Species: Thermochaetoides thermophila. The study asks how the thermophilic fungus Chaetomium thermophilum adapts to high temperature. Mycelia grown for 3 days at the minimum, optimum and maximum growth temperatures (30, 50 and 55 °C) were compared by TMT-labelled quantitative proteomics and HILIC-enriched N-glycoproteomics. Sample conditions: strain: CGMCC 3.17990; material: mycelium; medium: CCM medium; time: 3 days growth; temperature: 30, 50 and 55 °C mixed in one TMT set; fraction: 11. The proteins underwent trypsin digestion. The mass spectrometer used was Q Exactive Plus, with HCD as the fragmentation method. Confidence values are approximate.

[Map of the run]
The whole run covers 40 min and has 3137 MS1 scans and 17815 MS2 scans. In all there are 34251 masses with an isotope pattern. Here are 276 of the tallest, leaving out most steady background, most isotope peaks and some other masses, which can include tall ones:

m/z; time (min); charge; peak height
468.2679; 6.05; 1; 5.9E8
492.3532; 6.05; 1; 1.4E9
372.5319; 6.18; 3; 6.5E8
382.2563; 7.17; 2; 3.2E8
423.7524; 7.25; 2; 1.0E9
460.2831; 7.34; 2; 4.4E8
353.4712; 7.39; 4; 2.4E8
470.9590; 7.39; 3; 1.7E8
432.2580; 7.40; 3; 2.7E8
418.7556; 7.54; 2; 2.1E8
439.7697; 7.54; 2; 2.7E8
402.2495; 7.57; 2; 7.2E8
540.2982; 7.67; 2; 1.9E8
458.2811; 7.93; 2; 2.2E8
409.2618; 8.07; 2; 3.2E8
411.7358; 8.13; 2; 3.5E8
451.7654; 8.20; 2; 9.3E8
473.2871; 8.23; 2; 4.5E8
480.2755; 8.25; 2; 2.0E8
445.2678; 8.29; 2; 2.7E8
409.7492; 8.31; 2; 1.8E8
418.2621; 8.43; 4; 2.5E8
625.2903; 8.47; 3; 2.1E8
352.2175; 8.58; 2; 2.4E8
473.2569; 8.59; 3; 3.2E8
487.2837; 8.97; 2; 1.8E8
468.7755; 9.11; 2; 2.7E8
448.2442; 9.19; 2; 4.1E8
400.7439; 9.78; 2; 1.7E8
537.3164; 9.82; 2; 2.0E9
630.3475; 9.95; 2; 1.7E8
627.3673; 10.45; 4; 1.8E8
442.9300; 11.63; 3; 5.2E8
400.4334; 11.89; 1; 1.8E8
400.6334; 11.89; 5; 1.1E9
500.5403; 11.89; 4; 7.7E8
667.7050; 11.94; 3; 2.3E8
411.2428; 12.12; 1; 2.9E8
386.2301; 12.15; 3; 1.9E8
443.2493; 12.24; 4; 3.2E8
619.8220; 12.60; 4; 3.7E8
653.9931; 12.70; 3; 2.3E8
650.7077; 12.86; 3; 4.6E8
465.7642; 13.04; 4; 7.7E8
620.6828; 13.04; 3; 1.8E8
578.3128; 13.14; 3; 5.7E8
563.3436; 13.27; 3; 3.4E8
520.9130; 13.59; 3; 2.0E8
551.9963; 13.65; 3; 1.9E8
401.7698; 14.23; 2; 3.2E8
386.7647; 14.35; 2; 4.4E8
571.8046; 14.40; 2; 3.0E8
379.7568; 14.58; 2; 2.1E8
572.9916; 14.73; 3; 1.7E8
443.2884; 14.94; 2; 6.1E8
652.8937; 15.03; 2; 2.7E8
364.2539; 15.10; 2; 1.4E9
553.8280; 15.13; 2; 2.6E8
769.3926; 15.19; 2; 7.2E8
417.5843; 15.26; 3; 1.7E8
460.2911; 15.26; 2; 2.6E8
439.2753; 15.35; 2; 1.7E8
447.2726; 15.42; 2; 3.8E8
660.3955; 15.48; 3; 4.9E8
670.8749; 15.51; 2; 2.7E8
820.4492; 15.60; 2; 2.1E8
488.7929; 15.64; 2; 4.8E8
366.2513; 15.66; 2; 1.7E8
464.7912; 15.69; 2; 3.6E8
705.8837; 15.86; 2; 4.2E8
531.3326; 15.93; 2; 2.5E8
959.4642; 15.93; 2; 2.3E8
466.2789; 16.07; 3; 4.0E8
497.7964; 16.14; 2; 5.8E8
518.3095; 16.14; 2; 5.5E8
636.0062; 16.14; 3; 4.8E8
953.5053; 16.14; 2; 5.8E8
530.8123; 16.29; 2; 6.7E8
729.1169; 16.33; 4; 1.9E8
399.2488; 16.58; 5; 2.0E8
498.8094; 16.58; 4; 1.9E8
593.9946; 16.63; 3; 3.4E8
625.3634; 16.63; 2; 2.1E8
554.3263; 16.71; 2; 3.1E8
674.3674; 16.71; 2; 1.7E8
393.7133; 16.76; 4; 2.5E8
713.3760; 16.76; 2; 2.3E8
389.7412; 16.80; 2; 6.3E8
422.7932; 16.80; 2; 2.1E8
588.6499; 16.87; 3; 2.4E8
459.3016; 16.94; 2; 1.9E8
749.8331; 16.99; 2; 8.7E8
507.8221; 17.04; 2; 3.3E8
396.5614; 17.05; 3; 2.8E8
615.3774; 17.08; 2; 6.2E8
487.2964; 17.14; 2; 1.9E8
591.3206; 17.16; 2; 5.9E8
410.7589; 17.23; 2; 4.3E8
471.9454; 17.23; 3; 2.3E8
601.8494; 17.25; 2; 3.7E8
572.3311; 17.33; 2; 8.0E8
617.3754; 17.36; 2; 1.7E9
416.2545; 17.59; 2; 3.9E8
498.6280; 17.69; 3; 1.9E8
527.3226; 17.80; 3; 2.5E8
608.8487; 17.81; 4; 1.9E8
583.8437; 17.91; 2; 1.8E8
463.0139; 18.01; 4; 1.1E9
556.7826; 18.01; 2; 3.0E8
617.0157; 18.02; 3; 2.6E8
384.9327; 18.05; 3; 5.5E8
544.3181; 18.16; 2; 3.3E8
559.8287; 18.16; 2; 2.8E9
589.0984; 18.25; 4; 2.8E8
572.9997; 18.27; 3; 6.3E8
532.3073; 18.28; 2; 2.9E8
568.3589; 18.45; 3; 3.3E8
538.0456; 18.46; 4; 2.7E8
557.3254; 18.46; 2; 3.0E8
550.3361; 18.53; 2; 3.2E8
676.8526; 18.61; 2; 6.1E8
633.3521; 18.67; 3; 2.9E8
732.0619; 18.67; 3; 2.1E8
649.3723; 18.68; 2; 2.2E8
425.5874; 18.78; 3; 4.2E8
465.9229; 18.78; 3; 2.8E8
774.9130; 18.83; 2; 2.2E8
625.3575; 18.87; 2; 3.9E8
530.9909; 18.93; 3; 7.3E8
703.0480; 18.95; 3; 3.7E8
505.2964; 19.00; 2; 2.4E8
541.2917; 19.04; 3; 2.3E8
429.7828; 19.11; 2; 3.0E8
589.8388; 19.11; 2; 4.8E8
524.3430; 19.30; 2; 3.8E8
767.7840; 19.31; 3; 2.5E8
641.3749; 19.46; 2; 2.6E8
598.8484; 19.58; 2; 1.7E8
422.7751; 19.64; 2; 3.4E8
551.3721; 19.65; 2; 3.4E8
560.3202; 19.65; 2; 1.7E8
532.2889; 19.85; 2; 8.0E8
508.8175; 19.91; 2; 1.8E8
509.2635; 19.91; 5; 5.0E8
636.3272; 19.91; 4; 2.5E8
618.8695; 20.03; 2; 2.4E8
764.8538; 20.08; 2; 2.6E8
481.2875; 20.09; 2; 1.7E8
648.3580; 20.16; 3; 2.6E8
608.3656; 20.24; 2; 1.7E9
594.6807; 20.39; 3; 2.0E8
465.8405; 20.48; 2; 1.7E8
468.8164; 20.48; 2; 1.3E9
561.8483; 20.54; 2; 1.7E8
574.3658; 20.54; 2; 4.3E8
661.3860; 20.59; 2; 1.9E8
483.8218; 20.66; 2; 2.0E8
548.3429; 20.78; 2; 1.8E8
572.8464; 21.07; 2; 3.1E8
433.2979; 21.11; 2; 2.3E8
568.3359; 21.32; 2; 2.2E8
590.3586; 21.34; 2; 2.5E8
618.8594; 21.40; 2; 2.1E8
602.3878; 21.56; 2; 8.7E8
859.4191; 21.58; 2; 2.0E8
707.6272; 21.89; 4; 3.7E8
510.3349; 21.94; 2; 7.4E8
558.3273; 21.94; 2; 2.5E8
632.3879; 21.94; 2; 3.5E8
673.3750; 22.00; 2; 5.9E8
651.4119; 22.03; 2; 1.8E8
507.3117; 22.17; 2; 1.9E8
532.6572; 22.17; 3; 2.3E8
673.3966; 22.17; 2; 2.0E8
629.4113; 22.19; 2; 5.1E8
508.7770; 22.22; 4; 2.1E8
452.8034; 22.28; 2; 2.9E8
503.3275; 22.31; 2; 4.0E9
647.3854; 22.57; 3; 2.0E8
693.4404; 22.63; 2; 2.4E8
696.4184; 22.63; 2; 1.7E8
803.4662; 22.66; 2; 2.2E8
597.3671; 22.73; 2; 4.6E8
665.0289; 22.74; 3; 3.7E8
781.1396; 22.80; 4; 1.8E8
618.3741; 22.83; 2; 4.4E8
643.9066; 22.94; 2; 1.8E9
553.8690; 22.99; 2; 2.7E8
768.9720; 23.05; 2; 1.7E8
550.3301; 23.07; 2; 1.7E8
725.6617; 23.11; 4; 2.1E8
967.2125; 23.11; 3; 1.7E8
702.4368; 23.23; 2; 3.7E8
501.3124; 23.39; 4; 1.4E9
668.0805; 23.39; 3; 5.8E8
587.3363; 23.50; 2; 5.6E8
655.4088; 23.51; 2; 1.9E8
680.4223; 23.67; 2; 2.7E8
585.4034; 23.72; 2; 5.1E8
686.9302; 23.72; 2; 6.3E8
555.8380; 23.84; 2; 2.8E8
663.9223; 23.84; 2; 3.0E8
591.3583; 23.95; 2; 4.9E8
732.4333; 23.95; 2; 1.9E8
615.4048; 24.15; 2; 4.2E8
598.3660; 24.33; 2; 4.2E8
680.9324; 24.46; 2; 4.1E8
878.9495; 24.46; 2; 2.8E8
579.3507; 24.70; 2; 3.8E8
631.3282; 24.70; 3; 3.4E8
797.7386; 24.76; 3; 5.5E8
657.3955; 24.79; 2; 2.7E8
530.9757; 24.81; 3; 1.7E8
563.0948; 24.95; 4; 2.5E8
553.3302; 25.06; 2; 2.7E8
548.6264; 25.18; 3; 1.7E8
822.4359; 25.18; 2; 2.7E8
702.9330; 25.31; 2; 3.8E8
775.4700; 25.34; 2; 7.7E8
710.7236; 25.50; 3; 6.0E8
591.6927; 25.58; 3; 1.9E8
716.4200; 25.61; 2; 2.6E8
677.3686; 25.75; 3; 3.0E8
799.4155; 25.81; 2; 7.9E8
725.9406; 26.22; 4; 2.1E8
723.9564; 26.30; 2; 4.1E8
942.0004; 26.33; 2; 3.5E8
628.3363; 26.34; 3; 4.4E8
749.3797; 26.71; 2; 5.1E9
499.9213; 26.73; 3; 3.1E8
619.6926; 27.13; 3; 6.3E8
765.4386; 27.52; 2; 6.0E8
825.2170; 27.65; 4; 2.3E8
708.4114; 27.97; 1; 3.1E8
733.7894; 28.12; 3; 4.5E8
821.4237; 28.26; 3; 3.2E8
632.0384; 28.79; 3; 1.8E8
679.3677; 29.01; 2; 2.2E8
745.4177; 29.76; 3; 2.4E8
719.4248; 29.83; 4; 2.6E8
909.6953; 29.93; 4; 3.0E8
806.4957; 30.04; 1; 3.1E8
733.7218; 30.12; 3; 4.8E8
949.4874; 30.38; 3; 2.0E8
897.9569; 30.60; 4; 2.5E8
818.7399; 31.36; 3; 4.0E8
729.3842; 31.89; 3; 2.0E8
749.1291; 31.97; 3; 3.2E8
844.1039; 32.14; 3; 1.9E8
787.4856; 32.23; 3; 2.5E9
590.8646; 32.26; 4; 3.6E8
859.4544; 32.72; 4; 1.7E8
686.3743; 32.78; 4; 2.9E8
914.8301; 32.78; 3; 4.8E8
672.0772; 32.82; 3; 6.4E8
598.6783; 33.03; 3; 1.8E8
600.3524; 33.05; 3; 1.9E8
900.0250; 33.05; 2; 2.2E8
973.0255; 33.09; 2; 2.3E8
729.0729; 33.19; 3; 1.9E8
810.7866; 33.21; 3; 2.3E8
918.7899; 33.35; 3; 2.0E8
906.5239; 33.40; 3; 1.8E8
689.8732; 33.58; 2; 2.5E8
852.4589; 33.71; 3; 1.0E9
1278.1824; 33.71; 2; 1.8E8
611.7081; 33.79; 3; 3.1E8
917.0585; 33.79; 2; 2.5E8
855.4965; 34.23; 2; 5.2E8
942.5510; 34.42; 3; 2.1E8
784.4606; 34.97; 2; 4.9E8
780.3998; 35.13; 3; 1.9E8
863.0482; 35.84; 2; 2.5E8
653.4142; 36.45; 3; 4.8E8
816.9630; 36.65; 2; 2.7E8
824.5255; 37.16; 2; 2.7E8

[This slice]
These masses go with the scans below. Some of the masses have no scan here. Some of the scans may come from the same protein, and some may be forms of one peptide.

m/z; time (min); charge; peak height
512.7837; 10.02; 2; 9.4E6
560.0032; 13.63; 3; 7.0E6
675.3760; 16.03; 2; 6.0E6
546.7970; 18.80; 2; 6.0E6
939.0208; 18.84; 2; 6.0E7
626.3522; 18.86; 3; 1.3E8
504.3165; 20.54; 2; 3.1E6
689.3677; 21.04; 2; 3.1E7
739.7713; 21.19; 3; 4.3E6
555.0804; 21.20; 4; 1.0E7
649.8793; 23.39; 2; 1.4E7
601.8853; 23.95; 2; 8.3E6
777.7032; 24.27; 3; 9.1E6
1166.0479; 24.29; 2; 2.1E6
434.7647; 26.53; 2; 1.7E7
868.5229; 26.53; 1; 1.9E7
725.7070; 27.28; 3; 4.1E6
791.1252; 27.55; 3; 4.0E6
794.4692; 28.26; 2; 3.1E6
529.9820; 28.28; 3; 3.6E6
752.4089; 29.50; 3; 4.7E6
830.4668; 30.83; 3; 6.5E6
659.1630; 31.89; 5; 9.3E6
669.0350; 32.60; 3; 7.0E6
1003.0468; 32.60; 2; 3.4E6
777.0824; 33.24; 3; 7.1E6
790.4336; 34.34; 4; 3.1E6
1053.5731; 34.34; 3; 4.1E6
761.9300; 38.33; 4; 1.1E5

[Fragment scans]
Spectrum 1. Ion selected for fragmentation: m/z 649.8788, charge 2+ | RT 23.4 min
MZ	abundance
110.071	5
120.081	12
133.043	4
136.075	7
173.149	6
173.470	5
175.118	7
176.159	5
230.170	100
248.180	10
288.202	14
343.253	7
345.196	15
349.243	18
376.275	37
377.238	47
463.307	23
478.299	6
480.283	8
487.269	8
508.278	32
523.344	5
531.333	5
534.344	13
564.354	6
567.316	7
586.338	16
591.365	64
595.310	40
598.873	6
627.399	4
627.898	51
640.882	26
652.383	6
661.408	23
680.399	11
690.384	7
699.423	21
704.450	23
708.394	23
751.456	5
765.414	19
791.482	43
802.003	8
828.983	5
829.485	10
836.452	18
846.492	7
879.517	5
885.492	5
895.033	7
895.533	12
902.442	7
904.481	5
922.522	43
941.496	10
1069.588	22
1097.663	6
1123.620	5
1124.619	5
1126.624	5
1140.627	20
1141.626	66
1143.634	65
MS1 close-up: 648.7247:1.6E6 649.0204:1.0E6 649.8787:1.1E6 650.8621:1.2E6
Peak identities: 376.275 y(1) +K(+229.16) | 463.307 y(2) +S | 534.344 y(3) +A | 591.365 y(4) +G | 704.450 y(5) +I | 791.482 y(6) +S | 922.522 y(7) +M | 377.238 b(1) +(+229.16)-F | 508.278 b(2) +M | 595.310 b(3) +S | 708.394 b(4) +I | 765.414 b(5) +G | 836.452 b(6) +A | 690.384 b(4)-18 | 349.243 a(1) | 480.283 a(2) | 567.316 a(3) | 680.399 a(4) | 120.081 immonium F | 230.170 intact tag
Sequence: (+229.16)-FMSIGASK(+229.16) (0.99)
Protein: Homoaconitase, mitochondrial (CTHT_0069590, G0SHD0, Chaetomium thermophilum)

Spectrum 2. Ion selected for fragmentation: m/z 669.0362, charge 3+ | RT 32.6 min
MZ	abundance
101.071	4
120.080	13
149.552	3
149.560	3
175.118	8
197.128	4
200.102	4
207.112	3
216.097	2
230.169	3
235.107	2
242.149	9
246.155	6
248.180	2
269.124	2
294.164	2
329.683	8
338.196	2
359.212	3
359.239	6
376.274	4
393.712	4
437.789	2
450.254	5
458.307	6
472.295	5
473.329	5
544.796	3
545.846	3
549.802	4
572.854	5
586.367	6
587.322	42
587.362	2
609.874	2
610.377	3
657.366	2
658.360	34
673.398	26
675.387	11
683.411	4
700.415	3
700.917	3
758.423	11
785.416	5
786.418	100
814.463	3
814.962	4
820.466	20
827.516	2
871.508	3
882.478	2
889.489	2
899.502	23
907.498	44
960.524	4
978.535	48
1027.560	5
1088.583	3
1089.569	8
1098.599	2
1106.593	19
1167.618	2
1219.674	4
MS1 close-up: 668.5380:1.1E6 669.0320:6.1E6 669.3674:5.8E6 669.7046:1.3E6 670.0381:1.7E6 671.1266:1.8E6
Peak identities: 175.118 y(1) +R | 246.155 y(2) +A | 359.239 y(3) +L | 458.307 y(4) +V | 586.367 y(5) +Q | 673.398 y(6) +S | 820.466 y(7) +F | 907.498 y(8) +S | 978.535 y(9) +A | 1106.593 y(10) +Q | 1219.674 y(11) +L | 359.212 b(1) +(+229.16)-E | 472.295 b(2) +L | 587.322 b(3) +D | 658.360 b(4) +A | 786.418 b(5) +Q | 899.502 b(6) +L | 1027.560 b(7) +Q | 1098.599 b(8) +A | 889.489 y(8)-18 | 960.524 y(9)-18 | 1088.583 y(10)-18 | 1089.569 y(10)-17 | 544.796 y(10)-18^2 | 882.478 b(6)-17 | 1167.618 b(9)-18 | 758.423 a(5) | 871.508 a(6) | 200.102 int(AQ) | 207.112 int(SF-28) | 216.097 int(SQ) | 235.107 int(SF) | 242.149 int(QL) | 101.071 immonium Q | 120.080 immonium F | 230.169 intact tag
Sequence: (+229.16)-ELDAQLQASFSQVLAR (0.99)
Protein: NIPSNAP domain-containing protein (CTHT_0010700, G0S0N9, Chaetomium thermophilum)

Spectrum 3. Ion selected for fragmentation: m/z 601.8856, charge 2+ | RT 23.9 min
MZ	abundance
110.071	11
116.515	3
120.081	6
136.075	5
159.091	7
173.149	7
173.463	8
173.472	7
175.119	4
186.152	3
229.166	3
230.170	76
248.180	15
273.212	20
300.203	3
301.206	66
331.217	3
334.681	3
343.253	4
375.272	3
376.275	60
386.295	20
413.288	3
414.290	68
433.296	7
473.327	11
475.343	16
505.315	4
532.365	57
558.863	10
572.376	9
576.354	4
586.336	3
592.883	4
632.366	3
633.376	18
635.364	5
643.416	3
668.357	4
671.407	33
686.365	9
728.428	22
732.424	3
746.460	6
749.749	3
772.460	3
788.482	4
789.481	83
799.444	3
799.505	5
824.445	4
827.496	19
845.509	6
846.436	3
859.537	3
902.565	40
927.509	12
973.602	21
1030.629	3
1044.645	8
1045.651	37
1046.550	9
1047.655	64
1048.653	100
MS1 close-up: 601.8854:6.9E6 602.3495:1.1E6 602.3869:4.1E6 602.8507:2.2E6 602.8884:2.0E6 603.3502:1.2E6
Peak identities: 376.275 y(1) +K(+229.16) | 475.343 y(2) +V | 532.365 y(3) +G | 789.481 y(5) +WA | 902.565 y(6) +I | 301.206 b(1) +(+229.16)-A | 414.290 b(2) +I | 671.407 b(4) +WA | 728.428 b(5) +G | 827.496 b(6) +V | 772.460 y(5)-17 | 273.212 a(1) | 386.295 a(2) | 572.376 a(3) | 643.416 a(4) | 799.505 a(6) | 592.883 precursor-18^2 | 159.091 immonium W | 230.170 intact tag
Sequence: (+229.16)-AIWAGVK(+229.16) (0.90)
Protein: Oligopeptide transporter protein (CTHT_0074600, G0SI59, Chaetomium thermophilum)

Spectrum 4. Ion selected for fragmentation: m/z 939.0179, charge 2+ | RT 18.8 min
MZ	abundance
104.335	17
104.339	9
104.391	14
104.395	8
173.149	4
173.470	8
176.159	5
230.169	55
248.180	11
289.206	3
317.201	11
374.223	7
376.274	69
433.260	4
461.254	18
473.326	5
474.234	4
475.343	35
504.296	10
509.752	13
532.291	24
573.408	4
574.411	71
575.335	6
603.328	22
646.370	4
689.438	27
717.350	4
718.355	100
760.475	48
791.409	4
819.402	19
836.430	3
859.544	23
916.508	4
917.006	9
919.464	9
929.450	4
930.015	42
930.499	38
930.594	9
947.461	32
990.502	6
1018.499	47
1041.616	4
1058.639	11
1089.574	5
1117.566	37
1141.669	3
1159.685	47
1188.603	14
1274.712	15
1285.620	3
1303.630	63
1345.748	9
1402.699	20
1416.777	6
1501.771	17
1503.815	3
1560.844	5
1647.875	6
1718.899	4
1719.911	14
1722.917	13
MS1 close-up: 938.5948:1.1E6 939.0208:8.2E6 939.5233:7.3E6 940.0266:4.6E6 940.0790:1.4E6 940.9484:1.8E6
Peak identities: 376.274 y(1) +K(+229.16) | 475.343 y(2) +V | 574.411 y(3) +V | 689.438 y(4) +D | 760.475 y(5) +A | 859.544 y(6) +V | 1058.639 y(8) +QA | 1159.685 y(9) +T | 1274.712 y(10) +D | 1345.748 y(11) +A | 1416.777 y(12) +A | 1503.815 y(13) +S | 1560.844 y(14) +G | 317.201 b(1) +(+229.16)-S | 374.223 b(2) +G | 461.254 b(3) +S | 532.291 b(4) +A | 603.328 b(5) +A | 718.355 b(6) +D | 819.402 b(7) +T | 947.461 b(8) +Q | 1018.499 b(9) +A | 1117.566 b(10) +V | 1188.603 b(11) +A | 1303.630 b(12) +D | 1402.699 b(13) +V | 1501.771 b(14) +V | 1041.616 y(8)-17 | 1141.669 y(9)-18 | 929.450 b(8)-18 | 1285.620 b(12)-18 | 289.206 a(1) | 433.260 a(3) | 504.296 a(4) | 575.335 a(5) | 791.409 a(7) | 919.464 a(8) | 990.502 a(9) | 1089.574 a(10) | 930.015 precursor-18^2 | 930.499 precursor-17^2 | 230.169 intact tag
Sequence: (+229.16)-SGSAADTQAVADVVK(+229.16) (0.99)
Protein: Proteasome subunit beta (CTHT_0000100, G0RXR3, Chaetomium thermophilum)

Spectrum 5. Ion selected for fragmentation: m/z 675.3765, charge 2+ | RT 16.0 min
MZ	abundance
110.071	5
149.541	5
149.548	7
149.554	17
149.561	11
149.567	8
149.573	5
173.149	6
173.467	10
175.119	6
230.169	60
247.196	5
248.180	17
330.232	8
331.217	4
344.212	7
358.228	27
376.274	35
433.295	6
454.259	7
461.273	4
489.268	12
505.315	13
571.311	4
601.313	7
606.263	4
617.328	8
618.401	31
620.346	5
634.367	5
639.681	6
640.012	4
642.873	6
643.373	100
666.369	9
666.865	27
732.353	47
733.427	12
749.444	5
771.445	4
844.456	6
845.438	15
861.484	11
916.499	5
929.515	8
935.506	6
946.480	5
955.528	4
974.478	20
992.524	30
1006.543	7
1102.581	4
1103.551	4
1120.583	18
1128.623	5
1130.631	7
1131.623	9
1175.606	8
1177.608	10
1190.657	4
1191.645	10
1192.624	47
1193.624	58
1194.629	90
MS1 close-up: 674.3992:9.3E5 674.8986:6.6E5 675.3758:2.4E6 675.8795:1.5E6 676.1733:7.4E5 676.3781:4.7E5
Peak identities: 376.274 y(1) +K(+229.16) | 505.315 y(2) +E | 618.401 y(3) +L | 733.427 y(4) +D | 861.484 y(5) +Q | 992.524 y(6) +M | 358.228 b(1) +(+229.16)-Q | 489.268 b(2) +M | 617.328 b(3) +Q | 732.353 b(4) +D | 845.438 b(5) +L | 974.478 b(6) +E | 844.456 y(5)-17 | 330.232 a(1) | 461.273 a(2) | 946.480 a(6) | 666.369 precursor-18^2 | 666.865 precursor-17^2 | 230.169 intact tag
Sequence: (+229.16)-QMQDLEK(+229.16) (0.99)
Protein: Structural maintenance of chromosomes protein (CTHT_0026200, G0S6B9, Chaetomium thermophilum)

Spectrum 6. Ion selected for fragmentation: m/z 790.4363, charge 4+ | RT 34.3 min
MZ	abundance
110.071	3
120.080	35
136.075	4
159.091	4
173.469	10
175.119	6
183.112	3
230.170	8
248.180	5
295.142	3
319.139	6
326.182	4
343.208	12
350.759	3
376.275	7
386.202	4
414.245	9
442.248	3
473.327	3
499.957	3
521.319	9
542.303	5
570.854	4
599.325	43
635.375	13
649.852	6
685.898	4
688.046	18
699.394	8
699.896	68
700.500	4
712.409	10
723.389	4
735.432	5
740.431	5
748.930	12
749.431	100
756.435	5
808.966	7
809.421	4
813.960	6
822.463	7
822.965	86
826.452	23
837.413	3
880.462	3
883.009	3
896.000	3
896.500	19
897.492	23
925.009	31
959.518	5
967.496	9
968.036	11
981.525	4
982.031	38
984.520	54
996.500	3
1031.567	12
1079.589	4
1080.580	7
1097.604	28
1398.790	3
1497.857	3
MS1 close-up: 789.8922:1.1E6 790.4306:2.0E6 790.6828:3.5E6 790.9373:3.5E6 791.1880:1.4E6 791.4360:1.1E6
Peak identities: 175.119 y(1) +R | 343.208 y(3) +PA | 414.245 y(4) +A | 542.303 y(5) +Q | 599.325 y(6) +G | 712.409 y(7) +L | 826.452 y(8) +N | 897.492 y(9) +A | 984.520 y(10) +S | 1097.604 y(11) +L | 350.759 b(2)^2 +(+229.16)-IK(+229.16) | 521.319 b(5)^2 +PED | 570.854 b(6)^2 +V | 635.375 b(7)^2 +E | 1398.790 b(8) +E | 699.896 b(8)^2 | 1497.857 b(9) +V | 749.431 b(9)^2 | 822.965 b(10)^2 +F | 896.500 b(11)^2 +F | 925.009 b(12)^2 +G | 982.031 b(13)^2 +N | 1031.567 b(14)^2 +V | 326.182 y(3)-17 | 809.421 y(8)-17 | 880.462 y(9)-17 | 967.496 y(10)-17 | 1079.589 y(11)-18 | 1080.580 y(11)-17 | 740.431 b(9)-18^2 | 813.960 b(10)-18^2 | 295.142 int(FF) | 319.139 int(FGN) | 386.202 int(LSAN) | 120.080 immonium F | 230.170 intact tag
Sequence: (+229.16)-IK(+229.16)PEDVEEVFFGNVLSANLGQAPAR (0.99)
Protein: acetyl-CoA C-acetyltransferase (CTHT_0054890, G0SBV1, Chaetomium thermophilum)

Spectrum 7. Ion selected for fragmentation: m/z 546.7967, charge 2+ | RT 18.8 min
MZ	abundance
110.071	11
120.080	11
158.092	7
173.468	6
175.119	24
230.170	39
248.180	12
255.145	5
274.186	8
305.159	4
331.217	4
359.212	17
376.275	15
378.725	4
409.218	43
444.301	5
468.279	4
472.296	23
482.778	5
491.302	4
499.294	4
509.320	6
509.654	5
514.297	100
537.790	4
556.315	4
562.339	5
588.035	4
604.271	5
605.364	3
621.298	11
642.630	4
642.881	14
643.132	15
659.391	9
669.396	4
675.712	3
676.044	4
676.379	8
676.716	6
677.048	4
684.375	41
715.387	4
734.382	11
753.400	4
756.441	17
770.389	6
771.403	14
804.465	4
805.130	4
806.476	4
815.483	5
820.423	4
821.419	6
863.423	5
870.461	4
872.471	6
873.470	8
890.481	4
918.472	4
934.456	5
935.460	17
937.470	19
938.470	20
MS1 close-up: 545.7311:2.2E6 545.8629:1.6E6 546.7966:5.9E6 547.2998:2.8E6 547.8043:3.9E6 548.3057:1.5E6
Peak identities: 175.119 y(1) +R | 409.218 y(3) +SF | 621.298 y(5) +PD | 734.382 y(6) +I | 359.212 b(1) +(+229.16)-E | 472.296 b(2) +I | 684.375 b(4) +PD | 771.403 b(5) +S | 918.472 b(6) +F | 158.092 y(1)-17 | 305.159 y(2)-17 | 604.271 y(5)-17 | 753.400 b(5)-18 | 331.217 a(1) | 444.301 a(2) | 890.481 a(6) | 537.790 precursor-18^2 | 120.080 immonium F | 230.170 intact tag
Sequence: (+229.16)-EIPDSFR (0.95)
Protein: DUF8032 domain-containing protein (CTHT_0013980, G0S1L0, Chaetomium thermophilum)

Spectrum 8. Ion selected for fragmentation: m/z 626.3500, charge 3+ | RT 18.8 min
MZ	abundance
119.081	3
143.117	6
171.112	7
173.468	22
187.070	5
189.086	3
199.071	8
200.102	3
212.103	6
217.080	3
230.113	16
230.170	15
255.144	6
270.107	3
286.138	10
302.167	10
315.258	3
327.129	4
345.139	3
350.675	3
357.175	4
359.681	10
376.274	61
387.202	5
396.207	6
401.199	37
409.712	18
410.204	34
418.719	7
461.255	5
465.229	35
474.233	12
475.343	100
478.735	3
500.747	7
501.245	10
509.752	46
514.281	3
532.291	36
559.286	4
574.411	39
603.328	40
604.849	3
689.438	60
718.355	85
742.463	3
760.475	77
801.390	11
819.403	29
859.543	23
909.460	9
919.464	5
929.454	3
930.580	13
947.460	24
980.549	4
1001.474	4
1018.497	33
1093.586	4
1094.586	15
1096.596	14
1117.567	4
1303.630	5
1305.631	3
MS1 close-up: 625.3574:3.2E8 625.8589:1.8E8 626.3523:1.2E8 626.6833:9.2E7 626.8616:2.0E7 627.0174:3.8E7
Same neutral mass as scan 4, at another charge and at about the same time. Recurring here: that scan's b(10), b(12), y(1), y(2), y(3), y(4), y(5) and y(6).
Peak identities: 376.274 y(1) +K(+229.16) | 475.343 y(2) +V | 574.411 y(3) +V | 689.438 y(4) +D | 760.475 y(5) +A | 859.543 y(6) +V | 930.580 y(7) +A | 461.255 b(3) +(+229.16)-SGS | 532.291 b(4) +A | 603.328 b(5) +A | 718.355 b(6) +D | 819.403 b(7) +T | 947.460 b(8) +Q | 1018.497 b(9) +A | 1117.567 b(10) +V | 1303.630 b(12) +AD | 742.463 y(5)-18 | 514.281 b(4)-18 | 801.390 b(7)-18 | 929.454 b(8)-18 | 1001.474 b(9)-17 | 919.464 a(8) | 143.117 int(AV-28) | 171.112 int(AV) | 187.070 int(AD) | 189.086 int(DT-28) | 199.071 int(DT-18) | 200.102 int(QA) | 212.103 int(TQ-18) | 217.080 int(DT) | 230.113 int(TQ) | 286.138 int(VAD) | 327.129 int(DTQ-18) | 345.139 int(DTQ) | 357.175 int(AVAD) | 230.170 intact tag
Sequence: (+229.16)-SGSAADTQAVADVVK(+229.16) (0.99)
Protein: Proteasome subunit beta (CTHT_0000100, G0RXR3, Chaetomium thermophilum)

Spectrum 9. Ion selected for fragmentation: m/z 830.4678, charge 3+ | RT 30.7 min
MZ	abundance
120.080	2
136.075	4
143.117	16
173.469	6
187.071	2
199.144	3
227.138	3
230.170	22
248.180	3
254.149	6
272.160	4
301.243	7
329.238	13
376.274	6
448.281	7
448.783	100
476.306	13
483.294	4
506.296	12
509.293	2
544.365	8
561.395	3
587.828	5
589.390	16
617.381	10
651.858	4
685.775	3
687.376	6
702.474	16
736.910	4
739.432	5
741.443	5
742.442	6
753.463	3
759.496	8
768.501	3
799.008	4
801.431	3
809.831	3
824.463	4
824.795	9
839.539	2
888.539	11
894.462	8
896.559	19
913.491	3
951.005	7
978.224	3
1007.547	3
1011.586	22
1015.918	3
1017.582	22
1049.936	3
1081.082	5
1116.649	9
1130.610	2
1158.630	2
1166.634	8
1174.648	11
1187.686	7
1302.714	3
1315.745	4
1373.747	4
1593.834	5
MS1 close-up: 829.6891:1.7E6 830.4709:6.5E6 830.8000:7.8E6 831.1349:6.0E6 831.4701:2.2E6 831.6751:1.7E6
Peak identities: 376.274 y(1) +K(+229.16) | 1116.649 y(7) | 1373.747 y(9) +EQ | 687.376 y(9)^2 | 736.910 y(10)^2 +V | 801.431 y(11)^2 +E | 329.238 b(1) +(+229.16)-V | 301.243 a(1) | 230.170 intact tag
Sequence: (+229.16)-VQRAMAEVEQRLQEVDK(+229.16) with an M+2 precursor (0.65)
Protein: Structural maintenance of chromosomes protein (CTHT_0026200, G0S6B9, Chaetomium thermophilum), if the peptide is right

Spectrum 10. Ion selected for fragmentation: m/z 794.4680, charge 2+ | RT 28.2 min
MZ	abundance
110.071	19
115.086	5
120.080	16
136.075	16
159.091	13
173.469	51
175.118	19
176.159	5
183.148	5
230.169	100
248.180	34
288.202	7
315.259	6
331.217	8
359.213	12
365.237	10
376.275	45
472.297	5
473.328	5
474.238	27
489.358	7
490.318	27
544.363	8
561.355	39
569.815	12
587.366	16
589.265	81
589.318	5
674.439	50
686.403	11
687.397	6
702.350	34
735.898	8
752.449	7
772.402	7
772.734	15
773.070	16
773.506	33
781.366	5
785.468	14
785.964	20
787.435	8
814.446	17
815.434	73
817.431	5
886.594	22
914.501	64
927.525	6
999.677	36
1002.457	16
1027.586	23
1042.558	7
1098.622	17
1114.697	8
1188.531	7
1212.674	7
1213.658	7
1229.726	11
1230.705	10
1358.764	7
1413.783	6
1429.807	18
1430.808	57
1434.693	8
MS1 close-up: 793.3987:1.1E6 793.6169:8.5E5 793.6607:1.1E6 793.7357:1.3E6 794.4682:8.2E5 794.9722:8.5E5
Peak identities: 376.275 y(1) +K(+229.16) | 490.318 y(2) +N | 561.355 y(3) +A | 674.439 y(4) +L | 773.506 y(5) +V | 886.594 y(6) +L | 999.677 y(7) +L | 1114.697 y(8) +D | 1229.726 y(9) +D | 359.213 b(1) +(+229.16)-E | 474.238 b(2) +D | 589.265 b(3) +D | 702.350 b(4) +L | 815.434 b(5) +L | 914.501 b(6) +V | 1027.586 b(7) +L | 1098.622 b(8) +A | 1212.674 b(9) +N | 331.217 a(1) | 787.435 a(5) | 785.468 precursor-18^2 | 785.964 precursor-17^2 | 230.169 intact tag
Sequence: (+229.16)-EDDLLVLANK(+229.16) (0.99)
Protein: MYND-type domain-containing protein (CTHT_0018760, G0S2W8, Chaetomium thermophilum)

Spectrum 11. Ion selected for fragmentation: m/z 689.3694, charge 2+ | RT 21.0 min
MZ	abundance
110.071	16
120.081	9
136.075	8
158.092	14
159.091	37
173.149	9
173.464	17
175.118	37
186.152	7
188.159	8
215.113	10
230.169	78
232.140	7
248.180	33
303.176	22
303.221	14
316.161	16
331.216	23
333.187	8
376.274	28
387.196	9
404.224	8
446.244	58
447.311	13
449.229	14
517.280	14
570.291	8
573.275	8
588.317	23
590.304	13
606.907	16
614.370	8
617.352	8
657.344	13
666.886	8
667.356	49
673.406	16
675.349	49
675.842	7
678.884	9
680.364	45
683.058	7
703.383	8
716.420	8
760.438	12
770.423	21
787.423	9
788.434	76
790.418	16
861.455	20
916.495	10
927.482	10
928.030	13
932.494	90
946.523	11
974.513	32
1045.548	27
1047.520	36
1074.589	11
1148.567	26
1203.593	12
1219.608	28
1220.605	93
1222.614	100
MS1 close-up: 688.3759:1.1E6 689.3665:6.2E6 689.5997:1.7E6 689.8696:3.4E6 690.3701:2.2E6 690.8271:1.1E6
Peak identities: 175.118 y(1) +R | 232.140 y(2) +G | 333.187 y(3) +T | 404.224 y(4) +A | 590.304 y(5) +W | 703.383 y(6) +I | 790.418 y(7) +S | 861.455 y(8) +A | 932.494 y(9) +A | 1047.520 y(10) +D | 331.216 b(1) +(+229.16)-T | 446.244 b(2) +D | 517.280 b(3) +A | 588.317 b(4) +A | 675.349 b(5) +S | 788.434 b(6) +I | 974.513 b(7) +W | 1045.548 b(8) +A | 158.092 y(1)-17 | 215.113 y(2)-17 | 316.161 y(3)-17 | 387.196 y(4)-17 | 573.275 y(5)-17 | 657.344 b(5)-18 | 770.423 b(6)-18 | 303.221 a(1) | 760.438 a(6) | 946.523 a(7) | 680.364 precursor-18^2 | 159.091 immonium W | 230.169 intact tag
Sequence: (+229.16)-TDAASIWATGR (0.99)
Protein: Homoaconitase, mitochondrial (CTHT_0069590, G0SHD0, Chaetomium thermophilum)

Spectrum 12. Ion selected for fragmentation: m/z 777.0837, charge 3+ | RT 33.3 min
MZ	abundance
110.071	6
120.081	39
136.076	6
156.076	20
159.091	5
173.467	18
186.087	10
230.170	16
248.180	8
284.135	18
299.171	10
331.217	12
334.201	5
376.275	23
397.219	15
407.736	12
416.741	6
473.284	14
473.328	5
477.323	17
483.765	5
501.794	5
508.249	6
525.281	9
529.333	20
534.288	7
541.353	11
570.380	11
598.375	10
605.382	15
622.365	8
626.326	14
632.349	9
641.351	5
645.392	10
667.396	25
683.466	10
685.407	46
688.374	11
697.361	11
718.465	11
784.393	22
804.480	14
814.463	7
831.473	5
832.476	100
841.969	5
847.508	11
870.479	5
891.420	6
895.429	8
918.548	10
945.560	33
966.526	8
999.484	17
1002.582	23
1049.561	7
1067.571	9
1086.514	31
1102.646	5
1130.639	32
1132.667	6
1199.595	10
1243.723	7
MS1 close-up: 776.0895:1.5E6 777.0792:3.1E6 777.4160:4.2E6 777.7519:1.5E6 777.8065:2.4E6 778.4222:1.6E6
Peak identities: 156.076 y(1) +H | 284.135 y(3) +GA | 397.219 y(4) +L | 525.281 y(5) +Q | 626.326 y(6) +T | 697.361 y(7) +A | 784.393 y(8) +S | 999.484 y(10) +SQ | 1086.514 y(11) +S | 1199.595 y(12) +L | 331.217 b(1) +(+229.16)-T | 541.353 b(3) +PI | 598.375 b(4) +G | 685.407 b(5) +S | 832.476 b(6) +F | 945.560 b(7) +L | 1002.582 b(8) +G | 1130.639 b(9) +Q | 1243.723 b(10) +L | 508.249 y(5)-17 | 895.429 y(9)-17 | 667.396 b(5)-18 | 814.463 b(6)-18 | 570.380 a(4) | 804.480 a(6) | 1102.646 a(9) | 186.087 int(GQ) | 299.171 int(LGQ) | 110.071 immonium H | 120.081 immonium F | 230.170 intact tag
Sequence: (+229.16)-TPIGSFLGQLSSQSATQLGAH (0.99)
Protein: acetyl-CoA C-acetyltransferase (CTHT_0054890, G0SBV1, Chaetomium thermophilum)

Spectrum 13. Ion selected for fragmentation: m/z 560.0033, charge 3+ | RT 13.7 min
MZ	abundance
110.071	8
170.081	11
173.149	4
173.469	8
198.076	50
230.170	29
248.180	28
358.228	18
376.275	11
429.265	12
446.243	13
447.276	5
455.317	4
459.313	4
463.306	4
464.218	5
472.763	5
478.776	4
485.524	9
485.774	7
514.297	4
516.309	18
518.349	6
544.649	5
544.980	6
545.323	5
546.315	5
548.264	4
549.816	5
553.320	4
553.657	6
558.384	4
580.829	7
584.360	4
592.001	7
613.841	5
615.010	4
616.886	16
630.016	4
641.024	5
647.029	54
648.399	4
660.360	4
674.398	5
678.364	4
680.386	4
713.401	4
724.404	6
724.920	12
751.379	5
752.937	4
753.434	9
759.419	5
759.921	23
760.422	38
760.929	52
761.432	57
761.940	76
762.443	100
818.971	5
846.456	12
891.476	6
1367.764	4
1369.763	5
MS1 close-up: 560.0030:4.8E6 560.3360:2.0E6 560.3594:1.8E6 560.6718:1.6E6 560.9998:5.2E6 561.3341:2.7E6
Peak identities: 376.275 y(1) +K(+229.16) | 518.349 y(3) +AA | 616.886 y(7)^2 | 674.398 y(8)^2 +D | 446.243 b(2) +(+229.16)-TD | 516.309 b(5)^2 +LK(+229.16)D | 580.829 b(6)^2 +E | 230.170 intact tag
Sequence: (+229.16)-TDLK(+229.16)DEAAK(+229.16) (0.90)
Protein: Oligopeptide transporter protein (CTHT_0074600, G0SI59, Chaetomium thermophilum)

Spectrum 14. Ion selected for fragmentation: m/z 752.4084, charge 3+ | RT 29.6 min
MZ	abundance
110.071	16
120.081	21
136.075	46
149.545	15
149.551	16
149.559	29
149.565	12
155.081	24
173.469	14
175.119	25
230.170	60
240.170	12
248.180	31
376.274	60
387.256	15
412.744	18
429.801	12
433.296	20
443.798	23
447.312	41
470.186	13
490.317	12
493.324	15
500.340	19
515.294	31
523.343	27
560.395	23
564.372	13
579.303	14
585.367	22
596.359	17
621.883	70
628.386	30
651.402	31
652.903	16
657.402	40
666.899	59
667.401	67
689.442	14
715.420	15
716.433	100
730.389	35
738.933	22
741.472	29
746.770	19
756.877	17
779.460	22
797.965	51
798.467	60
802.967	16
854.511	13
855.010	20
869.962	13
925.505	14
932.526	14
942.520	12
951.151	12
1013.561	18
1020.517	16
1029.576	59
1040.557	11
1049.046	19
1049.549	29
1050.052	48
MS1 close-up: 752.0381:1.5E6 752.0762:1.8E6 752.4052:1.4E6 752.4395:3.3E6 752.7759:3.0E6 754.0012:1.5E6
Peak identities: 175.119 y(1) +R | 412.744 y(4)^2 +K(+229.16)YE | 579.303 y(7)^2 +AFD | 756.877 y(10)^2 +PEE | 869.962 y(12)^2 +IL | 628.386 b(4) | 741.472 b(5) +L | 120.081 immonium F | 136.075 immonium Y | 230.170 intact tag
Sequence: (+229.16)-DLGILPEEAFDK(+229.16)YER with an M+2 precursor (0.40)
Protein: Structural maintenance of chromosomes protein (CTHT_0026200, G0S6B9, Chaetomium thermophilum), if the peptide is right

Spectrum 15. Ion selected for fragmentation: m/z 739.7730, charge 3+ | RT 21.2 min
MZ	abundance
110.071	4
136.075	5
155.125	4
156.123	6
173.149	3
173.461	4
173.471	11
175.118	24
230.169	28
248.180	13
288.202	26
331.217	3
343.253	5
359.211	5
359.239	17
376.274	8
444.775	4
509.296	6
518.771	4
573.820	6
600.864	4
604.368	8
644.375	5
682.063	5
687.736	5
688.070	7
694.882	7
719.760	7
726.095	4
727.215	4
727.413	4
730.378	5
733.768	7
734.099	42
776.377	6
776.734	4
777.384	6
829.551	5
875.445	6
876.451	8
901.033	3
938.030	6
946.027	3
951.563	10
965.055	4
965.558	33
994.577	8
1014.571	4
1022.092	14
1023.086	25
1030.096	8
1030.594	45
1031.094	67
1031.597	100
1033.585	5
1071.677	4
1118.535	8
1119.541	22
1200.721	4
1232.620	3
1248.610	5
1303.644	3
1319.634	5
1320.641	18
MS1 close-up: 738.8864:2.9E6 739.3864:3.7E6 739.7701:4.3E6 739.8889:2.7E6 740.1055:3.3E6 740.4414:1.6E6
Peak identities: 175.118 y(1) +R | 288.202 y(2) +L | 444.775 y(5)^2 +K(+229.16)NE | 509.296 y(6)^2 +E | 573.820 y(7)^2 +E | 694.882 y(9)^2 +LE | 938.030 y(11)^2 +K(+229.16)E | 343.253 b(1) +(+229.16)-L | 829.551 b(3) +K(+229.16)E | 1071.677 b(5) +LE | 1200.721 b(6) +E | 600.864 b(6)^2 | 901.033 b(9)^2 +EK(+229.16)N | 965.558 b(10)^2 +E | 1022.092 b(11)^2 +L | 733.768 precursor-18^3 | 734.099 precursor-17^3 | 230.169 intact tag
Sequence: (+229.16)-LK(+229.16)ELEEEK(+229.16)NELR (0.99)
Protein: Structural maintenance of chromosomes protein (CTHT_0026200, G0S6B9, Chaetomium thermophilum)
Further peaks fit a co-eluting peptide: (+229.16)-EGC(+57.02)SLVQDIAR (2+), giving 359.239 y(3) | 776.377 b(5) | 875.445 b(6) | 1118.535 b(8)

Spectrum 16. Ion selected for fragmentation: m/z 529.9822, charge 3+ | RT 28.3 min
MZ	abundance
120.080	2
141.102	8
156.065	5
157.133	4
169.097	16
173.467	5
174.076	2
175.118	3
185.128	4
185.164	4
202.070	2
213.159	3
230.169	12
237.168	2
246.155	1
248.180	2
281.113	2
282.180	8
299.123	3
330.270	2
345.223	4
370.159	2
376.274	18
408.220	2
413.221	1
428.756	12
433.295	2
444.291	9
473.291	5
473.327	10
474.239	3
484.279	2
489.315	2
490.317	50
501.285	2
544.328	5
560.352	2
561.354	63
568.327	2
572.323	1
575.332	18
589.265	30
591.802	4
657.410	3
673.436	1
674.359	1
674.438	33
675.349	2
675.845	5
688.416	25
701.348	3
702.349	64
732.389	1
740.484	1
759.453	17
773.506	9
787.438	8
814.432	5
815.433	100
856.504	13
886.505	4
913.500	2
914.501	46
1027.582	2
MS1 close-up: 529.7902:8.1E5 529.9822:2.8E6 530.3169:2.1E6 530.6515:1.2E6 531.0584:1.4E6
The same neutral mass as scan 10, at another charge and at about the same time. Recurring here: that scan's b(5), b(6), b(7), y(1), y(2), y(3), y(4) and y(5).
Peak identities: 376.274 y(1) +K(+229.16) | 490.317 y(2) +N | 561.354 y(3) +A | 674.438 y(4) +L | 773.506 y(5) +V | 474.239 b(2) +(+229.16)-ED | 589.265 b(3) +D | 702.349 b(4) +L | 815.433 b(5) +L | 914.501 b(6) +V | 1027.582 b(7) +L | 473.291 y(2)-17 | 544.328 y(3)-17 | 657.410 y(4)-17 | 674.359 a(4) | 787.438 a(5) | 886.505 a(6) | 157.133 int(LA-28) | 185.128 int(LA) | 185.164 int(LV-28) | 213.159 int(LV) | 230.169 intact tag
Sequence: (+229.16)-EDDLLVLANK(+229.16) (0.99)
Protein: MYND-type domain-containing protein (CTHT_0018760, G0S2W8, Chaetomium thermophilum)

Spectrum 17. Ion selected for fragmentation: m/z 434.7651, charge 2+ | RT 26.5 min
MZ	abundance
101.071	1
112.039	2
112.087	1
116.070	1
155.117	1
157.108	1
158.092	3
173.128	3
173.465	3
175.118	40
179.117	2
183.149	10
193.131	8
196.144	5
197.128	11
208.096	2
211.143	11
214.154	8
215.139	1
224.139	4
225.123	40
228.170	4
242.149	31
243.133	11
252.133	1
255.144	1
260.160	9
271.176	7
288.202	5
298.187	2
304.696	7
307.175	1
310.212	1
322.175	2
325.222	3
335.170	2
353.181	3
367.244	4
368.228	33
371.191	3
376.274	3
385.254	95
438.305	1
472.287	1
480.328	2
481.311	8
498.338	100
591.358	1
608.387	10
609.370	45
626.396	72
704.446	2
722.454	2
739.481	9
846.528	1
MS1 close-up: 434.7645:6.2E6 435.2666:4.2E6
Peak identities: 175.118 y(1) +R | 288.202 y(2) +L | 385.254 y(3) +P | 498.338 y(4) +L | 626.396 y(5) +Q | 739.481 y(6) +L | 243.133 b(2) +(+42.01)-SL | 371.191 b(3) +Q | 157.108 y(1)-18 | 158.092 y(1)-17 | 271.176 y(2)-17 | 367.244 y(3)-18 | 368.228 y(3)-17 | 480.328 y(4)-18 | 481.311 y(4)-17 | 609.370 y(5)-17 | 722.454 y(6)-17 | 225.123 b(2)-18 | 353.181 b(3)-18 | 215.139 a(2) | 183.149 int(LP-28) | 211.143 int(LP) | 214.154 int(LQ-28) | 242.149 int(LQ) | 101.071 immonium Q | 112.087 immonium R-17
Sequence: (+42.01)-SLQLPLR (0.99)
Protein: Mannose-1-phosphate guanyltransferase (CTHT_0063970, G0SEJ5, Chaetomium thermophilum)

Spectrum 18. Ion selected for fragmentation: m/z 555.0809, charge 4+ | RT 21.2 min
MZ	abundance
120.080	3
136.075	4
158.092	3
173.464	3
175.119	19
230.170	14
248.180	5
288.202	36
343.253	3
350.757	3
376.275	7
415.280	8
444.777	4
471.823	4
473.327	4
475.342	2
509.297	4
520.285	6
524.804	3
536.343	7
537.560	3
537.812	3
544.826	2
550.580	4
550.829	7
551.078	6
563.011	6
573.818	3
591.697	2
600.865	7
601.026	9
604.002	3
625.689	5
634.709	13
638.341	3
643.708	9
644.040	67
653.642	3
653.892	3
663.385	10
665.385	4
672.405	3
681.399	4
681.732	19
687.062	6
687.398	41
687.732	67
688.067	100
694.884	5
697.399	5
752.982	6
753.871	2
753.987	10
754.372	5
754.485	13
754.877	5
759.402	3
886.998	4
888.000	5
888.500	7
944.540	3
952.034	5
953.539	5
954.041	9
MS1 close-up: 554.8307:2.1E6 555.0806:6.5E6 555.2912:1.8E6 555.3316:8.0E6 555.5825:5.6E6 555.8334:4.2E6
Same neutral mass as scan 15, at another charge and at about the same time. Shared peaks include that scan's b(1), b(6)^2, y(1), y(2), y(5)^2, y(6)^2, y(7)^2 and y(9)^2.
Peak identities: 175.119 y(1) +R | 288.202 y(2) +L | 444.777 y(5)^2 +K(+229.16)NE | 509.297 y(6)^2 +E | 573.818 y(7)^2 +E | 638.341 y(8)^2 +E | 694.884 y(9)^2 +L | 759.402 y(10)^2 +E | 625.689 y(11)^3 +K(+229.16) | 343.253 b(1) +(+229.16)-L | 350.757 b(2)^2 +K(+229.16) | 415.280 b(3)^2 +E | 471.823 b(4)^2 +L | 536.343 b(5)^2 +E | 600.865 b(6)^2 +E | 665.385 b(7)^2 +E | 563.011 b(8)^3 +K(+229.16) | 601.026 b(9)^3 +N | 644.040 b(10)^3 +E | 681.732 b(11)^3 +L | 158.092 y(1)-17 | 550.580 precursor-18^4 | 550.829 precursor-17^4 | 230.170 intact tag | 551.078 precursor-17^4+i
Sequence: (+229.16)-LK(+229.16)ELEEEK(+229.16)NELR (0.99)
Protein: Structural maintenance of chromosomes protein (CTHT_0026200, G0S6B9, Chaetomium thermophilum)

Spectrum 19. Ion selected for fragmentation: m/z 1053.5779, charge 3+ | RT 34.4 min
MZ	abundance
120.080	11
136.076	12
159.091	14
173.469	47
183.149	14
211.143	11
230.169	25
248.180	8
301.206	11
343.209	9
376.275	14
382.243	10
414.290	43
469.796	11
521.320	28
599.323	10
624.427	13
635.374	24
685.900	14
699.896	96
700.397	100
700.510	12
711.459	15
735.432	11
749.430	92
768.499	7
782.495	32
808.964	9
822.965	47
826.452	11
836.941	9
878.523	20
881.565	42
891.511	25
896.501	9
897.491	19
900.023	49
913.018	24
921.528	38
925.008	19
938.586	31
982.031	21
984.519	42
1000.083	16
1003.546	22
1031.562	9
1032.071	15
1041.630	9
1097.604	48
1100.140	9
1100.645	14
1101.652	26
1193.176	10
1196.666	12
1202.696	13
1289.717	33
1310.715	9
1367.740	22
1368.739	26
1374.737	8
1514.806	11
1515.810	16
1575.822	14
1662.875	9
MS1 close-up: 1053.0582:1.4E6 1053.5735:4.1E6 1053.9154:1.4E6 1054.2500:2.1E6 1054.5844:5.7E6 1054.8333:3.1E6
The same neutral mass as scan 6, at another charge and at about the same time. Shared peaks include that scan's b(13)^2, b(14)^2, y(3), y(6), y(8), y(9), y(10) and y(11).
Peak identities: 343.209 y(3) +PAR | 599.323 y(6) +GQA | 826.452 y(8) +NL | 897.491 y(9) +A | 984.519 y(10) +S | 1097.604 y(11) +L | 1196.666 y(12) +V | 1310.715 y(13) +N | 1367.740 y(14) +G | 1514.806 y(15) +F | 700.510 b(2) +(+229.16)-IK(+229.16) | 1041.630 b(5) +PED | 521.320 b(5)^2 | 635.374 b(7)^2 +VE | 699.896 b(8)^2 +E | 749.430 b(9)^2 +V | 822.965 b(10)^2 +F | 896.501 b(11)^2 +F | 925.008 b(12)^2 +G | 982.031 b(13)^2 +N | 1031.562 b(14)^2 +V | 120.080 immonium F | 230.169 intact tag | 700.397 b(8)^2+i | 1032.071 b(14)^2+i | 1368.739 y(14)+i | 1515.810 y(15)+i
Sequence: (+229.16)-IK(+229.16)PEDVEEVFFGNVLSANLGQAPAR (0.99)
Protein: acetyl-CoA C-acetyltransferase (CTHT_0054890, G0SBV1, Chaetomium thermophilum)

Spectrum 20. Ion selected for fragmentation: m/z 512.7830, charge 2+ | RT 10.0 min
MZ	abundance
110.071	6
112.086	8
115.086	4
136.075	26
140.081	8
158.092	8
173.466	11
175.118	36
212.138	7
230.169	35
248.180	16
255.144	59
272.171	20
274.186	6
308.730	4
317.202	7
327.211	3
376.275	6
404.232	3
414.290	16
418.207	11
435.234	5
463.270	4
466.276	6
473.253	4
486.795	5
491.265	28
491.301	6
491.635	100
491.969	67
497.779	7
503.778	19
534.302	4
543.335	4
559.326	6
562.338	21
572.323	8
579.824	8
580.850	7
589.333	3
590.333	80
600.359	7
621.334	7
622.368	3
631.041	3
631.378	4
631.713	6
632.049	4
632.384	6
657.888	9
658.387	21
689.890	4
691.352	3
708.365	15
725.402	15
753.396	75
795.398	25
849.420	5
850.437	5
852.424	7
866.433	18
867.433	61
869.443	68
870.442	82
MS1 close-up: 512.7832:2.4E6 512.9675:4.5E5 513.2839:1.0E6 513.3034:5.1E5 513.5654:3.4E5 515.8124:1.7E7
Peak identities: 175.118 y(1) +R | 272.171 y(2) +P | 435.234 y(3) +Y | 534.302 y(4) +V | 621.334 y(5) +S | 708.365 y(6) +S | 317.202 b(1) +(+229.16)-S | 404.232 b(2) +S | 491.265 b(3) +S | 590.333 b(4) +V | 753.396 b(5) +Y | 158.092 y(1)-17 | 255.144 y(2)-17 | 418.207 y(3)-17 | 473.253 b(3)-18 | 572.323 b(4)-18 | 463.270 a(3) | 562.338 a(4) | 725.402 a(5) | 503.778 precursor-18^2 | 112.086 immonium R-17 | 136.075 immonium Y | 230.169 intact tag
Sequence: (+229.16)-SSSVYPR (0.99)
Protein: DUF8032 domain-containing protein (CTHT_0013980, G0S1L0, Chaetomium thermophilum)

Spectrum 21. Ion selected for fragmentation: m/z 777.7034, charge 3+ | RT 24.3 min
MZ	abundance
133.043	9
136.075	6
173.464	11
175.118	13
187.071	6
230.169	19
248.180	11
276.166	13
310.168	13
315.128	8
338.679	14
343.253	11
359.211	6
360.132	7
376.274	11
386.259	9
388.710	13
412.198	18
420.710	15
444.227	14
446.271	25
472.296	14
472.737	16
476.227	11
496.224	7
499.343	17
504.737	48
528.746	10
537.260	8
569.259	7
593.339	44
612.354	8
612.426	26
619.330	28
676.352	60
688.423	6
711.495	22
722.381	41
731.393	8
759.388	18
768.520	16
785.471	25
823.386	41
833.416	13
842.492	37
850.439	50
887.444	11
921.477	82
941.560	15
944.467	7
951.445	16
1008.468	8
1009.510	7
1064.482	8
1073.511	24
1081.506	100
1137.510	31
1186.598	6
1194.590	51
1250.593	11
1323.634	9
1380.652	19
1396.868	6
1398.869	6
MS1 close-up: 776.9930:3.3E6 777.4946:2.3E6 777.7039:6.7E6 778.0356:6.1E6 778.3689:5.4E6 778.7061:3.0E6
Peak identities: 175.118 y(1) +R | 276.166 y(2) +T | 446.271 y(4) +GL | 593.339 y(5) +F | 722.381 y(6) +E | 850.439 y(7) +Q | 921.477 y(8) +A | 1081.506 y(9) +C(+57.02) | 1194.590 y(10) +L | 1323.634 y(11) +E | 1380.652 y(12) +G | 359.211 b(1) +(+229.16)-E | 472.296 b(2) +L | 619.330 b(3) +M(+15.99) | 676.352 b(4) +G | 823.386 b(5) +M(+15.99) | 951.445 b(6) +Q | 1008.468 b(7) +G | 1137.510 b(8) +E | 1250.593 b(9) +L | 833.416 y(7)-17 | 1064.482 y(9)-17 | 612.354 b(4)-64 | 759.388 b(5)-64 | 887.444 b(6)-64 | 944.467 b(7)-64 | 1073.511 b(8)-64 | 1186.598 b(9)-64 | 187.071 int(GE) | 315.128 int(QGE) | 360.132 int(C(+57.02)AQ) | 133.043 immonium C(cam) | 230.169 intact tag
Sequence: (+229.16)-ELM(+15.99)GM(+15.99)QGELC(+57.02)AQEFGLTR (0.99)
Protein: acetyl-CoA C-acetyltransferase (CTHT_0054890, G0SBV1, Chaetomium thermophilum)
Further peaks fit a co-eluting peptide: (+229.16)-GVLLVGPPGTGK(+229.16) (2+), giving 376.274 y(1) | 386.259 b(2) | 499.343 b(3) | 612.426 b(4) | 711.495 b(5) | 768.520 b(6) | 785.471 y(6) | 842.492 y(7) | 941.560 y(8)

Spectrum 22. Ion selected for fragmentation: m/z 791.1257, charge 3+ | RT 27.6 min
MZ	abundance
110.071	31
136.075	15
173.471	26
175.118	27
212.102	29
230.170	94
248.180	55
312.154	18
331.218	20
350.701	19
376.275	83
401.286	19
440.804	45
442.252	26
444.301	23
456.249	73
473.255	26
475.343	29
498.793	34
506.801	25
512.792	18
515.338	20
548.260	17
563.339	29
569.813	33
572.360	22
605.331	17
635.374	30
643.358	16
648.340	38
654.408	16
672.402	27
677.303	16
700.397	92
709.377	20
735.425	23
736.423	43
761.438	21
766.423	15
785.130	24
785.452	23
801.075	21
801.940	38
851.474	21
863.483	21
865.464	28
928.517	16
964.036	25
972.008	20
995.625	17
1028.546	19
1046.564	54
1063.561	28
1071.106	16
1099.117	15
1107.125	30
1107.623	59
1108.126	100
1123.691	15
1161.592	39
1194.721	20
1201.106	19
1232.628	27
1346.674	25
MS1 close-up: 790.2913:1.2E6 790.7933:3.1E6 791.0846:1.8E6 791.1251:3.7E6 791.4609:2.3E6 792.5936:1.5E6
Peak identities: 376.275 y(1) +K(+229.16) | 440.804 y(3)^2 +FK(+229.16) | 995.625 y(4) +D | 1123.691 y(5) +Q | 1194.721 y(6) +A | 654.408 y(7)^2 +L | 928.517 y(12)^2 | 964.036 y(13)^2 +A | 331.218 b(1) +(+229.16)-T | 444.301 b(2) +I | 515.338 b(3) +A | 572.360 b(4) +G | 735.425 b(5) +Y | 863.483 b(6) +Q | 1063.561 b(8) +AE | 136.075 immonium Y | 230.170 intact tag | 736.423 b(5)+i
Sequence: (+229.16)-TIAGYQAELAQDFK(+229.16)K(+229.16) with an M+1 precursor (0.99)
Protein: Structural maintenance of chromosomes protein (CTHT_0026200, G0S6B9, Chaetomium thermophilum)

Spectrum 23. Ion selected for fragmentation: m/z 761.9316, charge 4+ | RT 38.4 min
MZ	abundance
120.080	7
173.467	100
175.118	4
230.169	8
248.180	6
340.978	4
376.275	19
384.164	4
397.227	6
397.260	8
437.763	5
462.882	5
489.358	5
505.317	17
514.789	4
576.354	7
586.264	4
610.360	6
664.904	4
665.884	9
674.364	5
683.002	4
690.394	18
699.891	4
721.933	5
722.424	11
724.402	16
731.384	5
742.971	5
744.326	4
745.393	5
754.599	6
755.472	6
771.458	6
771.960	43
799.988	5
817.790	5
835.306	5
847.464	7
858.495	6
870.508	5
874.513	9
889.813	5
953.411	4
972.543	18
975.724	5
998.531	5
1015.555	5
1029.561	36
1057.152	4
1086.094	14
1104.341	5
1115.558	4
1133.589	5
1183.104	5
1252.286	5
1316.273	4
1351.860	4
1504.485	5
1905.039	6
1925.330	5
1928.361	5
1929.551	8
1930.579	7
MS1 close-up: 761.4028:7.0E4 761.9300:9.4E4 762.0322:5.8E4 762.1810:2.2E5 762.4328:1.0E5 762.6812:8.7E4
Peak identities: 376.275 y(1) +K(+229.16) | 505.317 y(2) +E | 576.354 y(3) +A | 690.394 y(4) +N | 874.513 y(6) +IA | 437.763 y(6)^2 | 745.393 b(5) | 665.884 b(8)^2 +LDK(+229.16) | 722.424 b(9)^2 +L | 771.960 b(10)^2 +V | 972.543 b(14)^2 | 1029.561 b(15)^2 +N | 1086.094 b(16)^2 +I | 870.508 b(12)-18^2 | 230.169 intact tag
Sequence: (+229.16)-SIEDALDK(+229.16)LVSQADNIIANAEK(+229.16) (0.99)
Protein: Homoaconitase, mitochondrial (CTHT_0069590, G0SHD0, Chaetomium thermophilum)

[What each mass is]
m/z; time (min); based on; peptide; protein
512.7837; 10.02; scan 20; (+229.16)-SSSVYPR; DUF8032 domain-containing protein (G0S1L0)
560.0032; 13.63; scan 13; (+229.16)-TDLK(+229.16)DEAAK(+229.16); Oligopeptide transporter protein (G0SI59)
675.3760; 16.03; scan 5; (+229.16)-QMQDLEK(+229.16); Structural maintenance of chromosomes protein (G0S6B9)
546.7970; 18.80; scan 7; (+229.16)-EIPDSFR; DUF8032 domain-containing protein (G0S1L0)
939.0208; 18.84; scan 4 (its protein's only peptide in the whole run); (+229.16)-SGSAADTQAVADVVK(+229.16); Proteasome subunit beta (G0RXR3) (rests on one peptide)
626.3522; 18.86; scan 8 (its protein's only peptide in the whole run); (+229.16)-SGSAADTQAVADVVK(+229.16); Proteasome subunit beta (G0RXR3) (rests on one peptide)
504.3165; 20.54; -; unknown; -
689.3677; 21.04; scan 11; (+229.16)-TDAASIWATGR; Homoaconitase, mitochondrial (G0SHD0)
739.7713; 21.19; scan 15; (+229.16)-LK(+229.16)ELEEEK(+229.16)NELR; Structural maintenance of chromosomes protein (G0S6B9)
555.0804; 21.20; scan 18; (+229.16)-LK(+229.16)ELEEEK(+229.16)NELR; Structural maintenance of chromosomes protein (G0S6B9)
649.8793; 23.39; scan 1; (+229.16)-FMSIGASK(+229.16); Homoaconitase, mitochondrial (G0SHD0)
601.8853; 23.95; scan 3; (+229.16)-AIWAGVK(+229.16); Oligopeptide transporter protein (G0SI59)
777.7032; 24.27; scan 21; (+229.16)-ELM(+15.99)GM(+15.99)QGELC(+57.02)AQEFGLTR; acetyl-CoA C-acetyltransferase (G0SBV1)
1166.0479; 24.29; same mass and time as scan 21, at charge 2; (+229.16)-ELM(+15.99)GM(+15.99)QGELC(+57.02)AQEFGLTR; acetyl-CoA C-acetyltransferase (G0SBV1)
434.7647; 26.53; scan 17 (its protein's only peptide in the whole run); (+42.01)-SLQLPLR; Mannose-1-phosphate guanyltransferase (G0SEJ5) (rests on one peptide)
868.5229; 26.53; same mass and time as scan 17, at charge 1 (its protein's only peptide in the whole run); (+42.01)-SLQLPLR; Mannose-1-phosphate guanyltransferase (G0SEJ5) (rests on one peptide)
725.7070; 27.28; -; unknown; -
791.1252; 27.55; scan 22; (+229.16)-TIAGYQAELAQDFK(+229.16)K(+229.16) with an M+1 precursor; Structural maintenance of chromosomes protein (G0S6B9)
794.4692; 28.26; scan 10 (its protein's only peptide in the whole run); (+229.16)-EDDLLVLANK(+229.16); MYND-type domain-containing protein (G0S2W8) (rests on one peptide)
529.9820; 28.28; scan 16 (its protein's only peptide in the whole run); (+229.16)-EDDLLVLANK(+229.16); MYND-type domain-containing protein (G0S2W8) (rests on one peptide)
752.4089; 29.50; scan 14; (+229.16)-DLGILPEEAFDK(+229.16)YER with an M+2 precursor (only a guess); Structural maintenance of chromosomes protein (G0S6B9), if the peptide is right
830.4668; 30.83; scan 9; (+229.16)-VQRAMAEVEQRLQEVDK(+229.16) with an M+2 precursor (uncertain); Structural maintenance of chromosomes protein (G0S6B9), if the peptide is right
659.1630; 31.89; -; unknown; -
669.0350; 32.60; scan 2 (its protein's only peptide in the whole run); (+229.16)-ELDAQLQASFSQVLAR; NIPSNAP domain-containing protein (G0S0N9) (rests on one peptide)
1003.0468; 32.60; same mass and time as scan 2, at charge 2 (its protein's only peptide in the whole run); (+229.16)-ELDAQLQASFSQVLAR; NIPSNAP domain-containing protein (G0S0N9) (rests on one peptide)
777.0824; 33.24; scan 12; (+229.16)-TPIGSFLGQLSSQSATQLGAH; acetyl-CoA C-acetyltransferase (G0SBV1)
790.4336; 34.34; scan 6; (+229.16)-IK(+229.16)PEDVEEVFFGNVLSANLGQAPAR; acetyl-CoA C-acetyltransferase (G0SBV1)
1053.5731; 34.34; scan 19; (+229.16)-IK(+229.16)PEDVEEVFFGNVLSANLGQAPAR; acetyl-CoA C-acetyltransferase (G0SBV1)
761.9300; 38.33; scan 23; (+229.16)-SIEDALDK(+229.16)LVSQADNIIANAEK(+229.16); Homoaconitase, mitochondrial (G0SHD0)

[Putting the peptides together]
- Scans 1, 11 and 23: 3 peptides of Homoaconitase, mitochondrial (CTHT_0069590, G0SHD0, Chaetomium thermophilum). These scans cover residues 127-134, 221-231 and 556-577 of its 791 residues.
- Scans 3 and 13: 2 peptides of Oligopeptide transporter protein (CTHT_0074600, G0SI59, Chaetomium thermophilum). These scans cover residues 27-35 and 389-395 of its 745 residues.
- Scans 5, 15, 18 and 22: 3 peptides of Structural maintenance of chromosomes protein (CTHT_0026200, G0S6B9, Chaetomium thermophilum). These scans cover residues 200-211, 684-690 and 764-778 of its 1207 residues. Scans 9 and 14 may belong here too.
- Scans 6, 12, 19 and 21: 3 peptides of acetyl-CoA C-acetyltransferase (CTHT_0054890, G0SBV1, Chaetomium thermophilum). These scans cover residues 15-35, 47-71 and 160-177 of its 398 residues.
- Scans 7 and 20: 2 peptides of DUF8032 domain-containing protein (CTHT_0013980, G0S1L0, Chaetomium thermophilum). These scans cover residues 590-596 and 598-604 of its 756 residues.